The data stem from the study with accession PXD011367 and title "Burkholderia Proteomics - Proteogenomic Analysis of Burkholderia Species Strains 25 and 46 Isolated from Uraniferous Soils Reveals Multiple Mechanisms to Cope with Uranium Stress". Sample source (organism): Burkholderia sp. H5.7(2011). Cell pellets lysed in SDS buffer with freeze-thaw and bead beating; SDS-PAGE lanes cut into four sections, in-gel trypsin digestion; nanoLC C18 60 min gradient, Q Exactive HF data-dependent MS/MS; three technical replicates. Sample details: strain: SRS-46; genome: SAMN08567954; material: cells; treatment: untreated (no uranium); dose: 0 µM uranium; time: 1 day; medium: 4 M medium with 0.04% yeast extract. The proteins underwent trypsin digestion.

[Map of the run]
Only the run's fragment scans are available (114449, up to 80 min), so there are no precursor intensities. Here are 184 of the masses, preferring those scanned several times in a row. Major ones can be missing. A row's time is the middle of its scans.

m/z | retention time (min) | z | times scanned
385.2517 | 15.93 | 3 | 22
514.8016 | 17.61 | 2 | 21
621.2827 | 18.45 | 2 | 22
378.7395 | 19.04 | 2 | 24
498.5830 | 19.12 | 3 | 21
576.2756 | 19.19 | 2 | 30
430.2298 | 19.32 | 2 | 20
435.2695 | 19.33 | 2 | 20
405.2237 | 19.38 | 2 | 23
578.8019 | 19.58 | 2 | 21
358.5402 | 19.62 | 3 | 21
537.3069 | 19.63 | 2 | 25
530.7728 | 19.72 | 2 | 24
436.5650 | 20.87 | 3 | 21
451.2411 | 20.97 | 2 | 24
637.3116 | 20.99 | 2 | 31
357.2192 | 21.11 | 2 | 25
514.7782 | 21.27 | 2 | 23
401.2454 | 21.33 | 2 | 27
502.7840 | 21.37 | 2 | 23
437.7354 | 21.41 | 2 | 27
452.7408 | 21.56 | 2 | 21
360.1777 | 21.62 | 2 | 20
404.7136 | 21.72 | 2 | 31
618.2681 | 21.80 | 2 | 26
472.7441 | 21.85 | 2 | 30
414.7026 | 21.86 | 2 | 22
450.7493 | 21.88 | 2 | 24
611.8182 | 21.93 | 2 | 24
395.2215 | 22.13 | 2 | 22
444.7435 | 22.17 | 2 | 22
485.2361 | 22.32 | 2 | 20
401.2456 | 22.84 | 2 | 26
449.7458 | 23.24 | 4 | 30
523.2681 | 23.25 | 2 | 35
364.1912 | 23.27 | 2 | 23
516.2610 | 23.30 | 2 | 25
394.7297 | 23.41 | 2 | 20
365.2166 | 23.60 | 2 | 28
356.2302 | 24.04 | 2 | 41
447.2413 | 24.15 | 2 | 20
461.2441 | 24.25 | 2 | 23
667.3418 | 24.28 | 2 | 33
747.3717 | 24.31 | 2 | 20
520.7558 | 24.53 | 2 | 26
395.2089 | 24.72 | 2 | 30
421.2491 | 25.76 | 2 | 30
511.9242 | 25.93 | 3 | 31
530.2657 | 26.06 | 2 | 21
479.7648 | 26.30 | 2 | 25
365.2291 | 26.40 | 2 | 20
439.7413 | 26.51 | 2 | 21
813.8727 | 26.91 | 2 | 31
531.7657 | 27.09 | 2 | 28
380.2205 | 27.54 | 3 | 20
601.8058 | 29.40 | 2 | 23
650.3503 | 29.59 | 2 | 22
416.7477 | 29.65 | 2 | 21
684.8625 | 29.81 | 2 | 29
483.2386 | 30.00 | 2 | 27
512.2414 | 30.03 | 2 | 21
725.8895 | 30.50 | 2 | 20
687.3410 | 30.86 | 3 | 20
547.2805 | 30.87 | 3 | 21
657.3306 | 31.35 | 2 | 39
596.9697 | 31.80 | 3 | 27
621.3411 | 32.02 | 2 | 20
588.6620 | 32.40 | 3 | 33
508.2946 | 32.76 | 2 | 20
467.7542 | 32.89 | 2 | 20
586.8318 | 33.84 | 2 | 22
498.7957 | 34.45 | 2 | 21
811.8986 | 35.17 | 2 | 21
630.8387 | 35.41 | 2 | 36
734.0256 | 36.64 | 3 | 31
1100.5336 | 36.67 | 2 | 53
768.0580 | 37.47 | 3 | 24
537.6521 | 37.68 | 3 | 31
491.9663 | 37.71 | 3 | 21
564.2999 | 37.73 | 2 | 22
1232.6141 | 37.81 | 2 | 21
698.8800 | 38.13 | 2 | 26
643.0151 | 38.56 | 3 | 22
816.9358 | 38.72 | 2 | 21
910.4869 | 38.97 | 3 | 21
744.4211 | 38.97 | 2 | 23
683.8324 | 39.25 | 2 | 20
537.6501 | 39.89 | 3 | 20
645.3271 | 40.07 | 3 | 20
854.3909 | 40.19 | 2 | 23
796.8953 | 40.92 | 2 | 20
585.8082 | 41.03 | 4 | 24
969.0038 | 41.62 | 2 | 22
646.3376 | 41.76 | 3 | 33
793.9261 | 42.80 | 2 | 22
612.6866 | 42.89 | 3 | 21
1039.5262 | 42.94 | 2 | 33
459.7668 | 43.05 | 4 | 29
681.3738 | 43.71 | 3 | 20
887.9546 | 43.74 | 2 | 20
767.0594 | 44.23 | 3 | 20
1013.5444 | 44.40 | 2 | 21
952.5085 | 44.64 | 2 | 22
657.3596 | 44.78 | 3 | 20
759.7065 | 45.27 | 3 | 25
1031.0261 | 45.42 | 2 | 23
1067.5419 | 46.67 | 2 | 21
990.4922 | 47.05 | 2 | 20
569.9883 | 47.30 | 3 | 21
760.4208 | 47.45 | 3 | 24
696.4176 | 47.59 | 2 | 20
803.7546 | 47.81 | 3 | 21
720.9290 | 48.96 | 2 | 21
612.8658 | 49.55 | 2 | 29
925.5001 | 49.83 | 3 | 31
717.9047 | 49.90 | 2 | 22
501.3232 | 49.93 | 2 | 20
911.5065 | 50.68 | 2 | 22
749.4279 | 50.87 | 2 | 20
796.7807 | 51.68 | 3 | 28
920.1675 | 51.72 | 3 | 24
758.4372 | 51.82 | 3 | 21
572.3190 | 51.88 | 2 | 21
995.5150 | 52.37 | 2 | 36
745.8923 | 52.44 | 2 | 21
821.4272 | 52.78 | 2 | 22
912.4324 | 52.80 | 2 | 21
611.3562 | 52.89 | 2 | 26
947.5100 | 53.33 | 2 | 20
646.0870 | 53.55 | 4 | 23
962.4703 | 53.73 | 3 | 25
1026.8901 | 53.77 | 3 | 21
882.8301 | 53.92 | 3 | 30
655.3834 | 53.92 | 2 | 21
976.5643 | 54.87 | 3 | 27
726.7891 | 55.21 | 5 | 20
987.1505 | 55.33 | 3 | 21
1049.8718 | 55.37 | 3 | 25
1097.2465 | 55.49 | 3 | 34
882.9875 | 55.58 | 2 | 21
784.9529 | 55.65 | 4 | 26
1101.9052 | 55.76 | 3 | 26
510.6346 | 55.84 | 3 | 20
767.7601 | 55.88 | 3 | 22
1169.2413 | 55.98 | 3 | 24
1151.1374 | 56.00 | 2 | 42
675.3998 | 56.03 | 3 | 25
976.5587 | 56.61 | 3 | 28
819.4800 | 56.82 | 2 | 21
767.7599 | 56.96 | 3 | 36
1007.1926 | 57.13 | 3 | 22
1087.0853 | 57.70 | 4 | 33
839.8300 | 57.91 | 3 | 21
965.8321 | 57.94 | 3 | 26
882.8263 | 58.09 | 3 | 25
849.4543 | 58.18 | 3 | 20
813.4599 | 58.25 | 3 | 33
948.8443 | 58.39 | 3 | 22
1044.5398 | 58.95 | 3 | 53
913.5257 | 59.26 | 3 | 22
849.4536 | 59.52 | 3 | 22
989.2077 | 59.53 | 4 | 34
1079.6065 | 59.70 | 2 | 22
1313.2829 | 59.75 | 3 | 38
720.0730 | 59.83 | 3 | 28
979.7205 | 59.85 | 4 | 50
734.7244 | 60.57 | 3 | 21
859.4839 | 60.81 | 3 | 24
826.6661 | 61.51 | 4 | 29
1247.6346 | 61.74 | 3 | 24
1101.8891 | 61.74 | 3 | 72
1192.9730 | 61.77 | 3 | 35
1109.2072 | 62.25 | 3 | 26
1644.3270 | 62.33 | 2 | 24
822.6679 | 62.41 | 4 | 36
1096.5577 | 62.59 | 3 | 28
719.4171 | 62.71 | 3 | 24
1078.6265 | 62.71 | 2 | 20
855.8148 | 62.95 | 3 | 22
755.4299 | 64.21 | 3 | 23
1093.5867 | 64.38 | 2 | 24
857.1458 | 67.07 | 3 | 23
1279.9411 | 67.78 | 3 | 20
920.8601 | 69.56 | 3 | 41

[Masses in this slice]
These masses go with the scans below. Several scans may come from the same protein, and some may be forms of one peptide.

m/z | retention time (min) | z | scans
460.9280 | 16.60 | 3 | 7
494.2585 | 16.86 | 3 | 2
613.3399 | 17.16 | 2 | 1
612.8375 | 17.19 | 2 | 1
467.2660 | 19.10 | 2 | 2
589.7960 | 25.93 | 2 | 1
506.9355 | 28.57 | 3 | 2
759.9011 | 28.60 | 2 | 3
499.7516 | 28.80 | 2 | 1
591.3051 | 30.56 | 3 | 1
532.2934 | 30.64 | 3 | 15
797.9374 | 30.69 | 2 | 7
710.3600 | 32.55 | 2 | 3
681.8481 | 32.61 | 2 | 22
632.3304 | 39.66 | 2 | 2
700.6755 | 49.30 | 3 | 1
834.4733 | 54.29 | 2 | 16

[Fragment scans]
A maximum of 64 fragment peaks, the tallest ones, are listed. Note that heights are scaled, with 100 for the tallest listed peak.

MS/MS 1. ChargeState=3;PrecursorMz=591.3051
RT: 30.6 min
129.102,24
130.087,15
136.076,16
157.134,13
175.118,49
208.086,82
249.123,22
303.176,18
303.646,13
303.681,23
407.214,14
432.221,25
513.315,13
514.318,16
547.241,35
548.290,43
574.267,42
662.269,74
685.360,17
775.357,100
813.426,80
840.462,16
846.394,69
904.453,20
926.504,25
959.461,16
First choice: ASIRQEQLALDDEQR
Confidence in the match: 99%
Identified fragments: 175.12 y_1 +R; 303.18 y_2 +Q; 432.22 y_3 +E; 547.24 y_4 +D; 662.27 y_5 +D; 775.36 y_6 +L; 846.39 y_7 +A; 685.36 b_6; 813.43 b_7 +Q; 407.21 b_7(2+); 926.50 b_8 +L

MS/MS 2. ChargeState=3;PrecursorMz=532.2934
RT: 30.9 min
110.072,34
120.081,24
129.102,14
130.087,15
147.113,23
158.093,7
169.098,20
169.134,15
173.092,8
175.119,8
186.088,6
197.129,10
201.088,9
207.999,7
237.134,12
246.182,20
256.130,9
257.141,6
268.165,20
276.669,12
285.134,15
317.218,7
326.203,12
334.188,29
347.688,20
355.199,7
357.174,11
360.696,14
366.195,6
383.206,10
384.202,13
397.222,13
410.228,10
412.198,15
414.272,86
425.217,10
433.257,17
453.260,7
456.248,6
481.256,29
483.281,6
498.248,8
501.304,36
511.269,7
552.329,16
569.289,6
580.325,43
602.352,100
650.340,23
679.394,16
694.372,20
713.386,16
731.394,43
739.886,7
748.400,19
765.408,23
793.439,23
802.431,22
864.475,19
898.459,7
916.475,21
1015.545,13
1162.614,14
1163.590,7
First choice: APLHFLNAETSPAVK
Confidence in the match: 75%
Also possible: something unlisted [25%]
Identified fragments: 147.11 y_1 +K; 246.18 y_2 +V; 317.22 y_3 +A; 414.27 y_4 +P; 501.30 y_5 +S; 602.35 y_6 +T; 731.39 y_7 +E; 802.43 y_8 +A; 916.48 y_9 +N; 169.10 b_2 +AP; 679.39 b_6; 793.44 b_7 +N; 397.22 b_7(2+); 864.48 b_8 +A; 129.10 y_1-18; 130.09 y_1-17; 713.39 y_7-18; 898.46 y_9-18; 1163.59 b_11-18; 158.09 int NA-28; 173.09 int AE-28; 186.09 int NA; 201.09 int AE; 256.13 int SPA; 257.14 int HF-28; 268.17 int PAV; 285.13 int HF; 355.20 int SPAV; 110.07 immonium H; 120.08 immonium F

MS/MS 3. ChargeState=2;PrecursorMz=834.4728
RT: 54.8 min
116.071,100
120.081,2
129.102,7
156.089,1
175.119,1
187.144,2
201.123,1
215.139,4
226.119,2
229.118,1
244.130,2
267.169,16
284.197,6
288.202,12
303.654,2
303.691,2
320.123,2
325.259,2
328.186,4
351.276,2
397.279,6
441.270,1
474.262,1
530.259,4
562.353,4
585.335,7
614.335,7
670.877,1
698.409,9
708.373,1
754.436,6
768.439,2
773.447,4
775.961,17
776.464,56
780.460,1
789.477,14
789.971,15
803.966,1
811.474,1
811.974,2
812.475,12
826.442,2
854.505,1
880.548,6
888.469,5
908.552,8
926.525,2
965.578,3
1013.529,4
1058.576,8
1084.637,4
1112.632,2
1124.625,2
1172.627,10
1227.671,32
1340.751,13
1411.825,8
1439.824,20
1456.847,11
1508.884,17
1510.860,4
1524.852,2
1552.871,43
First choice: no reliable match

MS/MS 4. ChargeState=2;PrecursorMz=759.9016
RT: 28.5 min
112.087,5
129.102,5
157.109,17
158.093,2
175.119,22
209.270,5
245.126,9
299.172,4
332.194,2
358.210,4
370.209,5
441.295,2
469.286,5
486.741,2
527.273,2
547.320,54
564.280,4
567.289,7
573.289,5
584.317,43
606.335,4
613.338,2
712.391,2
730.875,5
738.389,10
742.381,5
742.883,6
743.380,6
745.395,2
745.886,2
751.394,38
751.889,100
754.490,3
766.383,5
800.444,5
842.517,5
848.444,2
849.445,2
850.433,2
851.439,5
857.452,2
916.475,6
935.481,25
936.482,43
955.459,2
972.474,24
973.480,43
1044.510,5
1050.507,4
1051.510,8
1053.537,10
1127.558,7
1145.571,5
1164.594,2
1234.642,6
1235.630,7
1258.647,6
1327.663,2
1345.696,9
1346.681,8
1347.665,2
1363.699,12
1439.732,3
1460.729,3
First choice: RQAIDSSVDATLSR
Confidence in the match: 99%
Identified fragments: 175.12 y_1 +R; 547.32 y_5; 848.44 y_8 +SVD; 935.48 y_9 +S; 1050.51 y_10 +D; 469.29 b_4; 584.32 b_5 +D; 857.45 b_8 +SSV; 972.47 b_9 +D; 486.74 b_9(2+); 157.11 y_1-18; 158.09 y_1-17; 245.13 y_2-17; 358.21 y_3-17; 1145.57 y_11-18; 573.29 y_11-18(2+); 567.29 b_5-17; 1327.66 b_13-17; 441.30 a_4; 112.09 immonium R-17; 849.45 y_8+i

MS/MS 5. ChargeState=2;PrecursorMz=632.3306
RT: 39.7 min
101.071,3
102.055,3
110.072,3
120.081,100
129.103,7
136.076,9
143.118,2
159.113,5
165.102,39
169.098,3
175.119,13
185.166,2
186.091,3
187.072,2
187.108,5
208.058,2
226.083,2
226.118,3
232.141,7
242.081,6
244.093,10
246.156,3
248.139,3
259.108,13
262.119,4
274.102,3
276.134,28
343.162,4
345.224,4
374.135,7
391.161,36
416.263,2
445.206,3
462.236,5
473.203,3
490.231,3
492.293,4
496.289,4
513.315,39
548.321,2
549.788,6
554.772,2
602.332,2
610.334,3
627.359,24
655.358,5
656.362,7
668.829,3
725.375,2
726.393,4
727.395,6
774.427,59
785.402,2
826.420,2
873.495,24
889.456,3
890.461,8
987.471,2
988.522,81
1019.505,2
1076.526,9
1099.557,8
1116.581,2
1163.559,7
First choice: FQDVFNPALGR
Confidence in the match: 99%
Identified fragments: 175.12 y_1 +R; 232.14 y_2 +G; 345.22 y_3 +L; 416.26 y_4 +A; 513.32 y_5 +P; 627.36 y_6 +N; 774.43 y_7 +F; 873.50 y_8 +V; 988.52 y_9 +D; 1116.58 y_10 +Q; 276.13 b_2 +FQ; 391.16 b_3 +D; 490.23 b_4 +V; 496.29 y_5-17; 610.33 y_6-17; 1099.56 y_10-17; 549.79 y_10-18(2+); 259.11 b_2-17; 374.14 b_3-17; 473.20 b_4-17; 248.14 a_2; 462.24 a_4; 169.10 int PA; 244.09 int QD; 262.12 int FN; 343.16 int QDV; 101.07 immonium Q; 120.08 immonium F

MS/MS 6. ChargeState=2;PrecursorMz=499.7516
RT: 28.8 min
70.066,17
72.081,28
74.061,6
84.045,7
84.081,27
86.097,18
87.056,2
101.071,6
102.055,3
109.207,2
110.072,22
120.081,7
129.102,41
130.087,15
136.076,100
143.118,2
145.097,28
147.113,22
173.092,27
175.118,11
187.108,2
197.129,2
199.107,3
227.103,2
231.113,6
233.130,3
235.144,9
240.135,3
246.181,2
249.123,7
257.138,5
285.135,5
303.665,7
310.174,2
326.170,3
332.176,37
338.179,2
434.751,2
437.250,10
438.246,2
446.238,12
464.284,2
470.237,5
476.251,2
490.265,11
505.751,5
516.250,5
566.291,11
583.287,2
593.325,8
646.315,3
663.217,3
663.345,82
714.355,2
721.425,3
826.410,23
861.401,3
First choice: TAYPEVYR
Confidence in the match: 99%
Identified fragments: 175.12 y_1 +R; 338.18 y_2 +Y; 437.25 y_3 +V; 566.29 y_4 +E; 663.35 y_5 +P; 332.18 y_5(2+); 826.41 y_6 +Y; 173.09 b_2 +TA; 646.32 y_5-17; 74.06 a_1; 145.10 a_2; 199.11 int PE-28; 227.10 int PE; 326.17 int PEV; 70.07 immonium P; 72.08 immonium V; 84.05 immonium E-18; 102.06 immonium E; 136.08 immonium Y

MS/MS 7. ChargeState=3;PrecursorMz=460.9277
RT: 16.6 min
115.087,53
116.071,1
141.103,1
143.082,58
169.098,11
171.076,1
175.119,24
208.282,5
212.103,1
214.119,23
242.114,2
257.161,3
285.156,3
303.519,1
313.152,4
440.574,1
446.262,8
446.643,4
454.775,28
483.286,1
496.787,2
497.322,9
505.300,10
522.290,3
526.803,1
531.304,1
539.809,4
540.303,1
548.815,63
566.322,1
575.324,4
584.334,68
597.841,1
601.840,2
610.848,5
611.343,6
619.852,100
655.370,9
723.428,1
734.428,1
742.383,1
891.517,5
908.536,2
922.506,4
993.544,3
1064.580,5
First choice: AAAASTPASRPPKR
Confidence in the match: 99%
Identified fragments: 175.12 y_1 +R; 497.32 y_4 +PPK; 908.54 y_8; 454.78 y_8(2+); 505.30 y_9(2+) +T; 548.82 y_10(2+) +S; 584.33 y_11(2+) +A; 619.85 y_12(2+) +A; 655.37 y_13(2+) +A; 143.08 b_2 +AA; 214.12 b_3 +A; 285.16 b_4 +A; 723.43 y_6-17; 891.52 y_8-17; 446.26 y_8-17(2+); 496.79 y_9-17(2+); 539.81 y_10-18(2+); 540.30 y_10-17(2+); 575.32 y_11-18(2+); 610.85 y_12-18(2+); 611.34 y_12-17(2+); 115.09 a_2; 257.16 a_4; 141.10 int PA-28; 169.10 int PA

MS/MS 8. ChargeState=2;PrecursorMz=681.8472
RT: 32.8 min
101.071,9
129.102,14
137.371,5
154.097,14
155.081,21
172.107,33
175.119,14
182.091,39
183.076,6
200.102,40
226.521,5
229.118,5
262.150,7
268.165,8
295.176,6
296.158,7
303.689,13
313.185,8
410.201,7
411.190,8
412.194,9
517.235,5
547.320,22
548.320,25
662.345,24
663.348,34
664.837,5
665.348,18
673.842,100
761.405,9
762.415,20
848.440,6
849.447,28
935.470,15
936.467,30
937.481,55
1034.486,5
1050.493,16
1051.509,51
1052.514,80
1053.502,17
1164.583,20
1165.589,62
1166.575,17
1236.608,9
Compared with scan 4, the neutral mass is about 156.11 Da lighter. Shared peaks include that scan's y_1, y_5, y_8, y_9 and y_10. Shifted by that mass: that scan's b_4 to 313.19 (b_3 here).
First choice: QAIDSSVDATLSR
Confidence in the match: 99%
Identified fragments: 175.12 y_1 +R; 262.15 y_2 +S; 547.32 y_5 +ATL; 662.35 y_6 +D; 761.41 y_7 +V; 848.44 y_8 +S; 935.47 y_9 +S; 1050.49 y_10 +D; 200.10 b_2 +QA; 313.19 b_3 +I; 517.24 y_10-17(2+); 182.09 b_2-18; 183.08 b_2-17; 295.18 b_3-18; 296.16 b_3-17; 410.20 b_4-18; 411.19 b_4-17; 101.07 a_1; 172.11 a_2

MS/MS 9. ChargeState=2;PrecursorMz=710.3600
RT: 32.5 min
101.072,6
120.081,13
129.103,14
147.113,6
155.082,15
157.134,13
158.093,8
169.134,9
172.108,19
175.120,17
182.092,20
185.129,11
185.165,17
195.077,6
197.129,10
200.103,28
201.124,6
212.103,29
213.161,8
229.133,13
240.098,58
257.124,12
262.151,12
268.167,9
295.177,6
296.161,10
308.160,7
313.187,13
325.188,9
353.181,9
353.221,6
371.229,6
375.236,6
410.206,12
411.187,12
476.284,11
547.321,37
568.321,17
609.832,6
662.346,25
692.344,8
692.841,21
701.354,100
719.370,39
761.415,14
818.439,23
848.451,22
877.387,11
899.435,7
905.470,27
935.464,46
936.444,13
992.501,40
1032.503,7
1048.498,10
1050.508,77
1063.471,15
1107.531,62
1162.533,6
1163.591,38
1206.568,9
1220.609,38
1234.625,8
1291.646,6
Relative to scan 8, the neutral mass is about 57.03 Da heavier. The peaks in common include that scan's b_2, b_3, y_1, y_2 and y_5. Moved by the same mass: scan 8's y_6 to 719.37, y_7 to 818.44, y_8 to 905.47, y_9 to 992.50, y_10 to 1107.53.
First choice: QAIDSSVD(cam)ATLSR
Confidence in the match: 75%
Also possible: something unlisted [25%]
Identified fragments: 175.12 y_1 +R; 262.15 y_2 +S; 375.24 y_3 +L; 476.28 y_4 +T; 547.32 y_5 +A; 719.37 y_6 +D(cam); 818.44 y_7 +V; 905.47 y_8 +S; 992.50 y_9 +S; 1107.53 y_10 +D; 1220.61 y_11 +I; 1291.65 y_12 +A; 200.10 b_2 +QA; 313.19 b_3 +I; 701.35 b_7; 158.09 y_1-17; 182.09 b_2-18; 295.18 b_3-18; 296.16 b_3-17; 410.21 b_4-18; 411.19 b_4-17; 101.07 a_1; 172.11 a_2; 157.13 int AI-28; 185.13 int AI; 201.12 int LS

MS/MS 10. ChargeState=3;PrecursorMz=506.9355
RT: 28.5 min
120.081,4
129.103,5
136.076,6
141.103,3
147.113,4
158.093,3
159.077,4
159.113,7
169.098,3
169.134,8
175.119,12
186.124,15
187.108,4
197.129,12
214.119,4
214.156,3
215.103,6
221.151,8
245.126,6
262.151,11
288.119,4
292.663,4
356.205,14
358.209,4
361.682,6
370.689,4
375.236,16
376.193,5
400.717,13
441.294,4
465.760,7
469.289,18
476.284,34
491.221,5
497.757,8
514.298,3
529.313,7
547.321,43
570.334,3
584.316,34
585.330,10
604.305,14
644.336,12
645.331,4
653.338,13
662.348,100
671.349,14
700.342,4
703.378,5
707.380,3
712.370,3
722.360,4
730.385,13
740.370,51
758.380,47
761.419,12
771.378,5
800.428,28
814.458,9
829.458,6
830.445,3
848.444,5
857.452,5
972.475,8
Same neutral mass as scan 4, in a different charge state and at about the same time. Shared peaks include that scan's b_4, b_5, b_8, b_9, y_1, y_5 and y_8.
First choice: RQAIDSSVDATLSR
Confidence in the match: 99%
Identified fragments: 175.12 y_1 +R; 262.15 y_2 +S; 375.24 y_3 +L; 476.28 y_4 +T; 547.32 y_5 +A; 662.35 y_6 +D; 761.42 y_7 +V; 848.44 y_8 +S; 356.21 b_3 +RQA; 469.29 b_4 +I; 584.32 b_5 +D; 292.66 b_5(2+); 671.35 b_6 +S; 758.38 b_7 +S; 857.45 b_8 +V; 972.48 b_9 +D; 158.09 y_1-17; 245.13 y_2-17; 358.21 y_3-17; 529.31 y_5-18; 644.34 y_6-18; 830.45 y_8-18; 653.34 b_6-18; 740.37 b_7-18; 370.69 b_7-18(2+); 441.29 a_4; 730.39 a_7; 829.46 a_8; 159.11 int SV-28; 169.10 int SV-18; 187.11 int SV; 215.10 int VD; 288.12 int DAT
Further peaks fit a co-eluting peptide: NVPVLDSGGR, 2+, precursor 507.27. Ions: 214.12 b_2; 376.19 y_4; 491.22 y_5; 604.31 y_6; 703.38 y_7; 800.43 y_8

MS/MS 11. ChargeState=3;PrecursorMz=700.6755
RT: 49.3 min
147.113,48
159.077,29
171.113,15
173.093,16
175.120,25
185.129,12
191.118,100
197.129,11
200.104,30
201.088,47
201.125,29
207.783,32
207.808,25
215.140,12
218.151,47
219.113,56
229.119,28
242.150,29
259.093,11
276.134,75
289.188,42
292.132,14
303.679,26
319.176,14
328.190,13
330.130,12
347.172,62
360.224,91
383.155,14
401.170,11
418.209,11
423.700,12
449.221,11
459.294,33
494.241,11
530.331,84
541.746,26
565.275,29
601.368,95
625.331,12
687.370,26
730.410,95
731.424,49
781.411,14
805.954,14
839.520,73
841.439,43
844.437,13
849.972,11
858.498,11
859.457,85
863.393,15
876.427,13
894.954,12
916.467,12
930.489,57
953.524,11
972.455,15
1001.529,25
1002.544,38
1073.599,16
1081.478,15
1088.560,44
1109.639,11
First choice: no confident match

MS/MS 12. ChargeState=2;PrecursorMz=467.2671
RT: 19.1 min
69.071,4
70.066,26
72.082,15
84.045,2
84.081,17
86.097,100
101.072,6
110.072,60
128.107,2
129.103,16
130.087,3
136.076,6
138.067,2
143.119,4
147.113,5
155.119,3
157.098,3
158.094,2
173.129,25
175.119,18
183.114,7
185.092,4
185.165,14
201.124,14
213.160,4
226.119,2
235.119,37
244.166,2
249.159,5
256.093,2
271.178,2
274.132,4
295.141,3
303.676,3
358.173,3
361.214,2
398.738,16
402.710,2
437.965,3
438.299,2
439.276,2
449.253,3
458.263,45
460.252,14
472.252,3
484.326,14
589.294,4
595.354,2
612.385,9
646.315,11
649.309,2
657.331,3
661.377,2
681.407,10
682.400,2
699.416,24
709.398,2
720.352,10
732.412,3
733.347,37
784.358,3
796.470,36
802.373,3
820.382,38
First choice: HPSQPVIR
Confidence in the match: 99%
Identified fragments: 175.12 y_1 +R; 484.33 y_4 +PVI; 612.39 y_5 +Q; 699.42 y_6 +S; 796.47 y_7 +P; 398.74 y_7(2+); 235.12 b_2 +HP; 274.13 b_5(2+) +SQP; 158.09 y_1-17; 271.18 y_2-17; 595.35 y_5-17; 681.41 y_6-18; 458.26 prec-18(2+); 157.10 int PS-28; 185.09 int PS; 185.17 int VI-28; 213.16 int VI; 226.12 int QP; 70.07 immonium P; 72.08 immonium V; 84.05 immonium Q-17; 86.10 immonium L/I; 101.07 immonium Q; 110.07 immonium H
Further peaks fit a co-eluting peptide: ISSGEGVER, 2+, precursor 467.24. Ions: 201.12 b_2; 460.25 y_4; 589.29 y_5; 646.32 y_6; 733.35 y_7; 820.38 y_8

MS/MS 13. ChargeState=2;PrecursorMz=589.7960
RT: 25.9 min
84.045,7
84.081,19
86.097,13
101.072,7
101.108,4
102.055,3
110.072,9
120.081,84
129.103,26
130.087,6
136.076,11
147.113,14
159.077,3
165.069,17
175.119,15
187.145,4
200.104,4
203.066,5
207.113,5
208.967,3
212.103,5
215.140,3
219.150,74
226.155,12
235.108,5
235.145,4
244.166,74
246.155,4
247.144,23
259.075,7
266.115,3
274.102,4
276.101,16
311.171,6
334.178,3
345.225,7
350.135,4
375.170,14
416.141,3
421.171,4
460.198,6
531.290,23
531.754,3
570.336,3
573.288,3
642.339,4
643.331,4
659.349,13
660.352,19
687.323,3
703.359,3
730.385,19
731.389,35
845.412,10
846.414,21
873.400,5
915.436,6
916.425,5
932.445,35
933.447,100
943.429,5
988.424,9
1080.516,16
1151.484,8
First choice: VFSDAQGEVAR
Confidence in the match: 99%
Identified fragments: 175.12 y_1 +R; 246.16 y_2 +A; 345.23 y_3 +V; 531.29 y_5 +GE; 659.35 y_6 +Q; 730.39 y_7 +A; 845.41 y_8 +D; 932.45 y_9 +S; 247.14 b_2 +VF; 334.18 b_3 +S; 219.15 a_2; 200.10 int AQ; 203.07 int SD; 207.11 int FS-28; 235.11 int FS; 274.10 int SDA; 350.14 int FSD; 421.17 int FSDA; 84.05 immonium E-18; 101.07 immonium Q; 102.06 immonium E; 120.08 immonium F

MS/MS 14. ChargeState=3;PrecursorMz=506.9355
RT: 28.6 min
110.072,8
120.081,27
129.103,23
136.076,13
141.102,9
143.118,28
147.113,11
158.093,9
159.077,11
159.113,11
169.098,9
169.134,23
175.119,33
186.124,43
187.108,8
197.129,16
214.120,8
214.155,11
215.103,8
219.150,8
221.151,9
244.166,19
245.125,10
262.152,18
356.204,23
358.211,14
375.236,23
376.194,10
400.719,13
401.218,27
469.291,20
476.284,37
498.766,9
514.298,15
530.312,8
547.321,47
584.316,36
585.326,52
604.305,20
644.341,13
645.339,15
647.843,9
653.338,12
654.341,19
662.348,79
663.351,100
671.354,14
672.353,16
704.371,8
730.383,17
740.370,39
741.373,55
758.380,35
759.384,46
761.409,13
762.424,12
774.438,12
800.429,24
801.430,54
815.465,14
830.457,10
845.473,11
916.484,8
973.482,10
Same precursor as scan 10 and at about the same time. Shared peaks include scan 10's b_6, b_7, y_1, y_2, y_3, y_4, y_5 and y_6.
First choice: RQAIDSSVDATLSR
Confidence in the match: 99%
Identified fragments: 175.12 y_1 +R; 262.15 y_2 +S; 375.24 y_3 +L; 476.28 y_4 +T; 547.32 y_5 +A; 662.35 y_6 +D; 356.20 b_3 +RQA; 469.29 b_4 +I; 584.32 b_5 +D; 671.35 b_6 +S; 758.38 b_7 +S; 158.09 y_1-17; 245.13 y_2-17; 358.21 y_3-17; 644.34 y_6-18; 653.34 b_6-18; 740.37 b_7-18; 730.38 a_7

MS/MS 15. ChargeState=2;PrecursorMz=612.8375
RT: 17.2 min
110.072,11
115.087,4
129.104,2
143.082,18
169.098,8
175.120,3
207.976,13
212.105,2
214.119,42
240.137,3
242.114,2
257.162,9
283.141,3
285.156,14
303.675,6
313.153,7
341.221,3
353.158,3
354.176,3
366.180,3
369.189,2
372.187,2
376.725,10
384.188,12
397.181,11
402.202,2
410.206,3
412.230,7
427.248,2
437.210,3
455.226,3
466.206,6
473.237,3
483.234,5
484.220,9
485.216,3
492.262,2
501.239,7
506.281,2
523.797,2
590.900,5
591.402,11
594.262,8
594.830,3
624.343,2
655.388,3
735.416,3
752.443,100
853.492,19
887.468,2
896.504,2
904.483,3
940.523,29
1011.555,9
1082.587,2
Relative to scan 7, this peptide measures about 156.10 Da lighter. Recurring here: scan 7's b_2, b_3 and b_4. Shifted by that mass, divided by the ion's charge: scan 7's y_4 to 341.22 (y_3 here), y_8 to 752.44 (y_7 here), y_8(2+) to 376.73 (y_7(2+) here), y_9(2+) to 427.25 (y_8(2+) here), y_11(2+) to 506.28 (y_10(2+) here).
First choice: AAAASTPASRPPK
Confidence in the match: 99%
Identified fragments: 341.22 y_3 +PPK; 655.39 y_6 +ASR; 752.44 y_7 +P; 376.73 y_7(2+); 853.49 y_8 +T; 427.25 y_8(2+); 940.52 y_9 +S; 1011.56 y_10 +A; 506.28 y_10(2+); 1082.59 y_11 +A; 143.08 b_2 +AA; 214.12 b_3 +A; 285.16 b_4 +A; 372.19 b_5 +S; 473.24 b_6 +T; 129.10 y_1-18; 735.42 y_7-17; 354.18 b_5-18; 455.23 b_6-18; 115.09 a_2; 257.16 a_4; 169.10 int PA; 412.23 int PASR

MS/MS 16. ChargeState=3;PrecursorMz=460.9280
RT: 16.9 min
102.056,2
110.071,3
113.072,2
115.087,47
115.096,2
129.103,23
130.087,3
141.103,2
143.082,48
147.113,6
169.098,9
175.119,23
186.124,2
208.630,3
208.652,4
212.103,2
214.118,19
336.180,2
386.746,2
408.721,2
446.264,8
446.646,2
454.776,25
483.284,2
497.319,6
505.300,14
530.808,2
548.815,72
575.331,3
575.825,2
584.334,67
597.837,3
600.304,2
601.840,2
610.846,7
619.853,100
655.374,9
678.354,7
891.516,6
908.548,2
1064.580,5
The same precursor as scan 7 and at about the same time. The peaks in common include scan 7's y_4, y_8, y_8(2+), y_9(2+), y_10(2+), y_11(2+), y_12(2+) and y_13(2+).
First choice: AAAASTPASRPPKR
Confidence in the match: 99%
Identified fragments: 175.12 y_1 +R; 497.32 y_4 +PPK; 908.55 y_8; 454.78 y_8(2+); 505.30 y_9(2+) +T; 548.82 y_10(2+) +S; 584.33 y_11(2+) +A; 619.85 y_12(2+) +A; 655.37 y_13(2+) +A; 143.08 b_2 +AA; 214.12 b_3 +A; 891.52 y_8-17; 446.26 y_8-17(2+); 575.33 y_11-18(2+); 575.83 y_11-17(2+); 610.85 y_12-18(2+); 115.09 a_2; 186.12 a_3; 141.10 int PA-28; 169.10 int PA

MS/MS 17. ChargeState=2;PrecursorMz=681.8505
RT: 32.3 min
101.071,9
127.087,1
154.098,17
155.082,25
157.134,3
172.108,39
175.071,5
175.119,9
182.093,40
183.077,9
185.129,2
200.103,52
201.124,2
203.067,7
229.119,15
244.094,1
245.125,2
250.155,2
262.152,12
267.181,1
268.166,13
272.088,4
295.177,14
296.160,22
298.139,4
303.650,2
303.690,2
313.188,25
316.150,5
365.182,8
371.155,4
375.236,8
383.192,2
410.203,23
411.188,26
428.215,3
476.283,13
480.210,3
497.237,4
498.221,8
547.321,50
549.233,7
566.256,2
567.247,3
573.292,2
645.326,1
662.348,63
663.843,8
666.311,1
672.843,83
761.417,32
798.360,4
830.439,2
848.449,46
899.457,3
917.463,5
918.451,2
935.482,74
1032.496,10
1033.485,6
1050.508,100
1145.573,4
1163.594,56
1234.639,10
The same precursor as scan 8 and at about the same time. Recurring here: scan 8's y_1, y_2, y_5, y_6, y_7, y_8, y_9 and y_10.
First choice: QAIDSSVDATLSR
Confidence in the match: 99%
Identified fragments: 175.12 y_1 +R; 262.15 y_2 +S; 375.24 y_3 +L; 476.28 y_4 +T; 547.32 y_5 +A; 662.35 y_6 +D; 761.42 y_7 +V; 848.45 y_8 +S; 935.48 y_9 +S; 1050.51 y_10 +D; 1163.59 y_11 +I; 1234.64 y_12 +A; 200.10 b_2 +QA; 313.19 b_3 +I; 428.22 b_4 +D; 245.13 y_2-17; 645.33 y_6-17; 830.44 y_8-18; 917.46 y_9-18; 918.45 y_9-17; 1032.50 y_10-18; 1033.49 y_10-17; 1145.57 y_11-18; 573.29 y_11-18(2+); 182.09 b_2-18; 183.08 b_2-17; 295.18 b_3-18; 296.16 b_3-17; 410.20 b_4-18; 411.19 b_4-17; 497.24 b_5-18; 498.22 b_5-17; 798.36 b_8-18; 101.07 a_1; 172.11 a_2; 672.84 prec-18(2+); 157.13 int AI-28; 175.07 int SS; 185.13 int AI; 201.12 int LS; 203.07 int DS; 229.12 int ID; 298.14 int IDS-18; 316.15 int IDS

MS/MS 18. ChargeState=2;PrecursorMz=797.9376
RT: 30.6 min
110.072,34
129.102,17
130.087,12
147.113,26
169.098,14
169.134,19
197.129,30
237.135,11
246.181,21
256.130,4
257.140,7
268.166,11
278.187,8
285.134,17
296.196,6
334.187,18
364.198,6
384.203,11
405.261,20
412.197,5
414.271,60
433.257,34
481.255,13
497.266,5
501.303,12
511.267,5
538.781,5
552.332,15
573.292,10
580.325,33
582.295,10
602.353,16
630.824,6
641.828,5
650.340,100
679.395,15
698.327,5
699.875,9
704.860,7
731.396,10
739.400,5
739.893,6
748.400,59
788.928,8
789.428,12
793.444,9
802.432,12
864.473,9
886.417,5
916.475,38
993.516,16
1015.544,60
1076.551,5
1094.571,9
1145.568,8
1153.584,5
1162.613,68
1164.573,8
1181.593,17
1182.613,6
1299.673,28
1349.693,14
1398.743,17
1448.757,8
First choice: APLHFLNAETSPAVK
Confidence in the match: 75%
Also possible: something unlisted [25%]
Identified fragments: 147.11 y_1 +K; 246.18 y_2 +V; 414.27 y_4 +PA; 501.30 y_5 +S; 602.35 y_6 +T; 731.40 y_7 +E; 802.43 y_8 +A; 916.48 y_9 +N; 169.10 b_2 +AP; 679.40 b_6; 793.44 b_7 +N; 864.47 b_8 +A; 993.52 b_9 +E; 497.27 b_9(2+); 1094.57 b_10 +T; 1181.59 b_11 +S; 1349.69 b_13 +PA; 1448.76 b_14 +V; 129.10 y_1-18; 130.09 y_1-17; 1076.55 b_10-18; 538.78 b_10-18(2+); 1164.57 b_11-17; 582.30 b_11-18(2+); 630.82 b_12-18(2+); 788.93 prec-18(2+); 789.43 prec-17(2+); 256.13 int SPA; 268.17 int PAV; 110.07 immonium H

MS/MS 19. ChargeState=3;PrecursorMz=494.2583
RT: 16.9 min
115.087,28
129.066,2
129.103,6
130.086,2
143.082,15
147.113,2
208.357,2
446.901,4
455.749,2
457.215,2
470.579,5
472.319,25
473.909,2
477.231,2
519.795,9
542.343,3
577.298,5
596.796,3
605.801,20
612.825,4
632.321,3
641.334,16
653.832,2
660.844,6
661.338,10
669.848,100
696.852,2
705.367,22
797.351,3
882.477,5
First choice: AAGGNVASM(ox)IFWLK
Confidence in the match: 75%
Also possible: something unlisted [25%]
Identified fragments: 147.11 y_1 +K; 612.83 y_10(2+); 641.33 y_11(2+) +G; 669.85 y_12(2+) +G; 446.90 y_12(3+); 705.37 y_13(2+) +A; 470.58 y_13(3+); 143.08 b_2 +AA; 129.10 y_1-18; 130.09 y_1-17; 660.84 y_12-18(2+); 661.34 y_12-17(2+); 696.85 y_13-17(2+); 115.09 a_2; 129.07 int AG

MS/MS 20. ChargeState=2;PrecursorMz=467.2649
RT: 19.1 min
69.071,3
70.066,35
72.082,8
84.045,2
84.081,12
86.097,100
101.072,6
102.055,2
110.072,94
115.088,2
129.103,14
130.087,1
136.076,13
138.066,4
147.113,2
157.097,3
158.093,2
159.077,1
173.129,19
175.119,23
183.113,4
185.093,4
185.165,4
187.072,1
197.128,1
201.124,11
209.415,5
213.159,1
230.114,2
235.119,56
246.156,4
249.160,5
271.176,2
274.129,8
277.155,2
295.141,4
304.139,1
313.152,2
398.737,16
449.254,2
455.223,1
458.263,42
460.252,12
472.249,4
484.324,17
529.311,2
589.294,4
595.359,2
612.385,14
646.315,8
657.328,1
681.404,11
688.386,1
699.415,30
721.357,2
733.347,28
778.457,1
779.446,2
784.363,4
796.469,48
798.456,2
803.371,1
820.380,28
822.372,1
The same precursor as scan 12 and at about the same time. Recurring here: scan 12's b_2, y_1, y_4, y_5, y_6, y_7 and y_7(2+).
First choice: HPSQPVIR
Confidence in the match: 99%
Identified fragments: 175.12 y_1 +R; 484.32 y_4 +PVI; 612.39 y_5 +Q; 699.42 y_6 +S; 796.47 y_7 +P; 398.74 y_7(2+); 235.12 b_2 +HP; 158.09 y_1-17; 271.18 y_2-17; 595.36 y_5-17; 681.40 y_6-18; 778.46 y_7-18; 779.45 y_7-17; 304.14 b_3-18; 458.26 prec-18(2+); 157.10 int PS-28; 185.09 int PS; 185.17 int VI-28; 197.13 int PV; 213.16 int VI; 295.14 int PSQ-18; 313.15 int PSQ; 70.07 immonium P; 72.08 immonium V; 84.05 immonium Q-17; 86.10 immonium L/I; 101.07 immonium Q; 110.07 immonium H
Further peaks fit a co-eluting peptide: ISSGEGVER, 2+, precursor 467.24. Ions: 201.12 b_2; 460.25 y_4; 589.29 y_5; 646.32 y_6; 733.35 y_7; 820.38 y_8

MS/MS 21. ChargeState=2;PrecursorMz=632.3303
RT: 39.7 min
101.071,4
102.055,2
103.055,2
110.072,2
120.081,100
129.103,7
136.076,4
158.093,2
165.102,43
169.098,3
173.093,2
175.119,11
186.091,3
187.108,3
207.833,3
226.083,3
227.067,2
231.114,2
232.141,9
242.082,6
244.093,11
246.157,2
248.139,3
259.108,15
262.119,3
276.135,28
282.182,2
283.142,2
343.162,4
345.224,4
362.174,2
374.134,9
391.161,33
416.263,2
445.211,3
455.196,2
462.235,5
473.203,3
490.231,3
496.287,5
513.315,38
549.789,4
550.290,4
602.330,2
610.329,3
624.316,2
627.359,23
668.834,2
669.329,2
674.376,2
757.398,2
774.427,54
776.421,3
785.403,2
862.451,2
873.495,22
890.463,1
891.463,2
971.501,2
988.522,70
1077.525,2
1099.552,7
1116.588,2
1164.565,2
Same precursor as scan 5 and at about the same time. The peaks in common include scan 5's y_3, y_4, y_5, y_6, y_7, y_8, y_9 and y_10.
First choice: FQDVFNPALGR
Confidence in the match: 99%
Identified fragments: 175.12 y_1 +R; 232.14 y_2 +G; 345.22 y_3 +L; 416.26 y_4 +A; 513.32 y_5 +P; 627.36 y_6 +N; 774.43 y_7 +F; 873.50 y_8 +V; 988.52 y_9 +D; 1116.59 y_10 +Q; 276.14 b_2 +FQ; 391.16 b_3 +D; 490.23 b_4 +V; 158.09 y_1-17; 496.29 y_5-17; 610.33 y_6-17; 757.40 y_7-17; 971.50 y_9-17; 1099.55 y_10-17; 549.79 y_10-18(2+); 259.11 b_2-17; 374.13 b_3-17; 473.20 b_4-17; 248.14 a_2; 462.24 a_4; 169.10 int PA; 244.09 int QD; 262.12 int FN; 282.18 int PAL; 283.14 int NPA; 343.16 int QDV; 362.17 int DVF; 101.07 immonium Q; 120.08 immonium F; 550.29 y_10-18(2+)+i

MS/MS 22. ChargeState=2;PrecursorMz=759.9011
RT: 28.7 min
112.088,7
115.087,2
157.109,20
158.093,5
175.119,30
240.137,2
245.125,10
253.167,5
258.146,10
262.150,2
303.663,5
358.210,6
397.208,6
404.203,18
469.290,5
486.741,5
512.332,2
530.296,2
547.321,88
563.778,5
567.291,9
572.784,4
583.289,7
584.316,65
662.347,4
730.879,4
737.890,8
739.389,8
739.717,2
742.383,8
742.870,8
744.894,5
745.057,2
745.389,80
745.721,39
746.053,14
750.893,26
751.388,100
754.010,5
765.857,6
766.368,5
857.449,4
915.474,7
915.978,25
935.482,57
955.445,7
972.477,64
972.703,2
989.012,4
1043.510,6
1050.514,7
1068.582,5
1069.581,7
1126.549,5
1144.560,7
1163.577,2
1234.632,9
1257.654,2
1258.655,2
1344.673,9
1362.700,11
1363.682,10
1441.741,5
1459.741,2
The same precursor as scan 4 and at about the same time. Shared peaks include scan 4's b_5, b_8, b_9, b_9(2+), y_1, y_5, y_9 and y_10.
First choice: RQAIDSSVDATLSR
Confidence in the match: 99%
Identified fragments: 175.12 y_1 +R; 262.15 y_2 +S; 547.32 y_5 +ATL; 662.35 y_6 +D; 935.48 y_9 +SSV; 1050.51 y_10 +D; 1234.63 y_12 +AI; 1362.70 y_13 +Q; 469.29 b_4; 584.32 b_5 +D; 857.45 b_8 +SSV; 972.48 b_9 +D; 486.74 b_9(2+); 1043.51 b_10 +A; 1144.56 b_11 +T; 572.78 b_11(2+); 1257.65 b_12 +L; 1344.67 b_13 +S; 157.11 y_1-18; 158.09 y_1-17; 245.13 y_2-17; 358.21 y_3-17; 530.30 y_5-17; 567.29 b_5-17; 955.45 b_9-17; 1126.55 b_11-18; 563.78 b_11-18(2+); 750.89 prec-18(2+); 751.39 prec-17(2+); 112.09 immonium R-17; 1258.66 b_12+i

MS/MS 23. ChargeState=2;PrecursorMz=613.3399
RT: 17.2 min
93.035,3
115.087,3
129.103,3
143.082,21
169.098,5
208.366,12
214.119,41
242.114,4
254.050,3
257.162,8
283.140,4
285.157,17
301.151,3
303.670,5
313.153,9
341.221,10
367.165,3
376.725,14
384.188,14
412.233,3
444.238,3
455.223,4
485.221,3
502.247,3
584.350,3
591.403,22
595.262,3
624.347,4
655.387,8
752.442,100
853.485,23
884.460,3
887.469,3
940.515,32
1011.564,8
First choice: AAAASTPASRPPK selected as M+1
Confidence in the match: 99%
Identified fragments: 341.22 y_3 +PPK; 584.35 y_5 +SR; 655.39 y_6 +A; 752.44 y_7 +P; 376.73 y_7(2+); 853.49 y_8 +T; 940.52 y_9 +S; 1011.56 y_10 +A; 143.08 b_2 +AA; 214.12 b_3 +A; 285.16 b_4 +A; 884.46 b_10; 129.10 y_1-18; 455.22 b_6-18; 115.09 a_2; 257.16 a_4; 169.10 int PA; 301.15 int AAAS; 412.23 int PASR

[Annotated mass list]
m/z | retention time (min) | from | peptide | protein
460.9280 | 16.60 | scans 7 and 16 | AAAASTPASRPPKR | Alginate biosynthesis protein AlgP (A0AAU8UZC6)
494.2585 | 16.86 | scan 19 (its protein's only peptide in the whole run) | AAGGNVASM(ox)IFWLK (uncertain) | Uncharacterized protein (A0A117XE67), if the peptide is right (rests on one peptide)
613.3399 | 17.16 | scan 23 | AAAASTPASRPPK selected as M+1 | Alginate biosynthesis protein AlgP (A0AAU8UZC6)
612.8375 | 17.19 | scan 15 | AAAASTPASRPPK | Alginate biosynthesis protein AlgP (A0AAU8UZC6)
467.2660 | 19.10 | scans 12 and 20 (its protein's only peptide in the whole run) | HPSQPVIR | surE (rests on one peptide)
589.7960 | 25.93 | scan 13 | VFSDAQGEVAR | mmsA
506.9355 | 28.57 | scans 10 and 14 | RQAIDSSVDATLSR | Ysc84 actin-binding domain-containing protein (A0A8I1DNZ3)
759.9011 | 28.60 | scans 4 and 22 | RQAIDSSVDATLSR | Ysc84 actin-binding domain-containing protein (A0A8I1DNZ3)
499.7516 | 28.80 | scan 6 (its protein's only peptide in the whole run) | TAYPEVYR | Cytochrome C (A0A0J5WKJ6) (rests on one peptide)
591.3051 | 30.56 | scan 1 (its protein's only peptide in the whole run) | ASIRQEQLALDDEQR | Lipoprotein (A0A124L8R6) (rests on one peptide)
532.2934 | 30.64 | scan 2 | APLHFLNAETSPAVK (uncertain) | -
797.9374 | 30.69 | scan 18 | APLHFLNAETSPAVK (uncertain) | -
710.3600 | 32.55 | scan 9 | QAIDSSVD(cam)ATLSR (uncertain) | Ysc84 actin-binding domain-containing protein (A0A8I1DNZ3), if the peptide is right
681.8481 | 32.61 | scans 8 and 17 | QAIDSSVDATLSR | Ysc84 actin-binding domain-containing protein (A0A8I1DNZ3)
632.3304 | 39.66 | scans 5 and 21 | FQDVFNPALGR | mmsA
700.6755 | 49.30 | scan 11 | unlabelled | -
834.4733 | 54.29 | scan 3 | unlabelled | -

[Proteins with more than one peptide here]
- Scans 4, 8, 10, 14, 17 and 22: 2 peptides of Ysc84 actin-binding domain-containing protein (JAO13_22755, A0A8I1DNZ3, Burkholderia cepacia). These scans cover residues 41-54 of its 195 residues. Scan 9 may belong here too.
- Scans 5, 13 and 21: 2 peptides of methylmalonate-semialdehyde dehydrogenase (CoA acylating) (mmsA, A0AA88Z6B2, Burkholderia cepacia). These scans cover residues 29-39 and 103-113 of its 506 residues.
- Scans 7, 15, 16 and 23: 2 peptides of Alginate biosynthesis protein AlgP (WK67_18980, A0AAU8UZC6, Burkholderia ubonensis). These scans cover residues 242-255 of its 257 residues.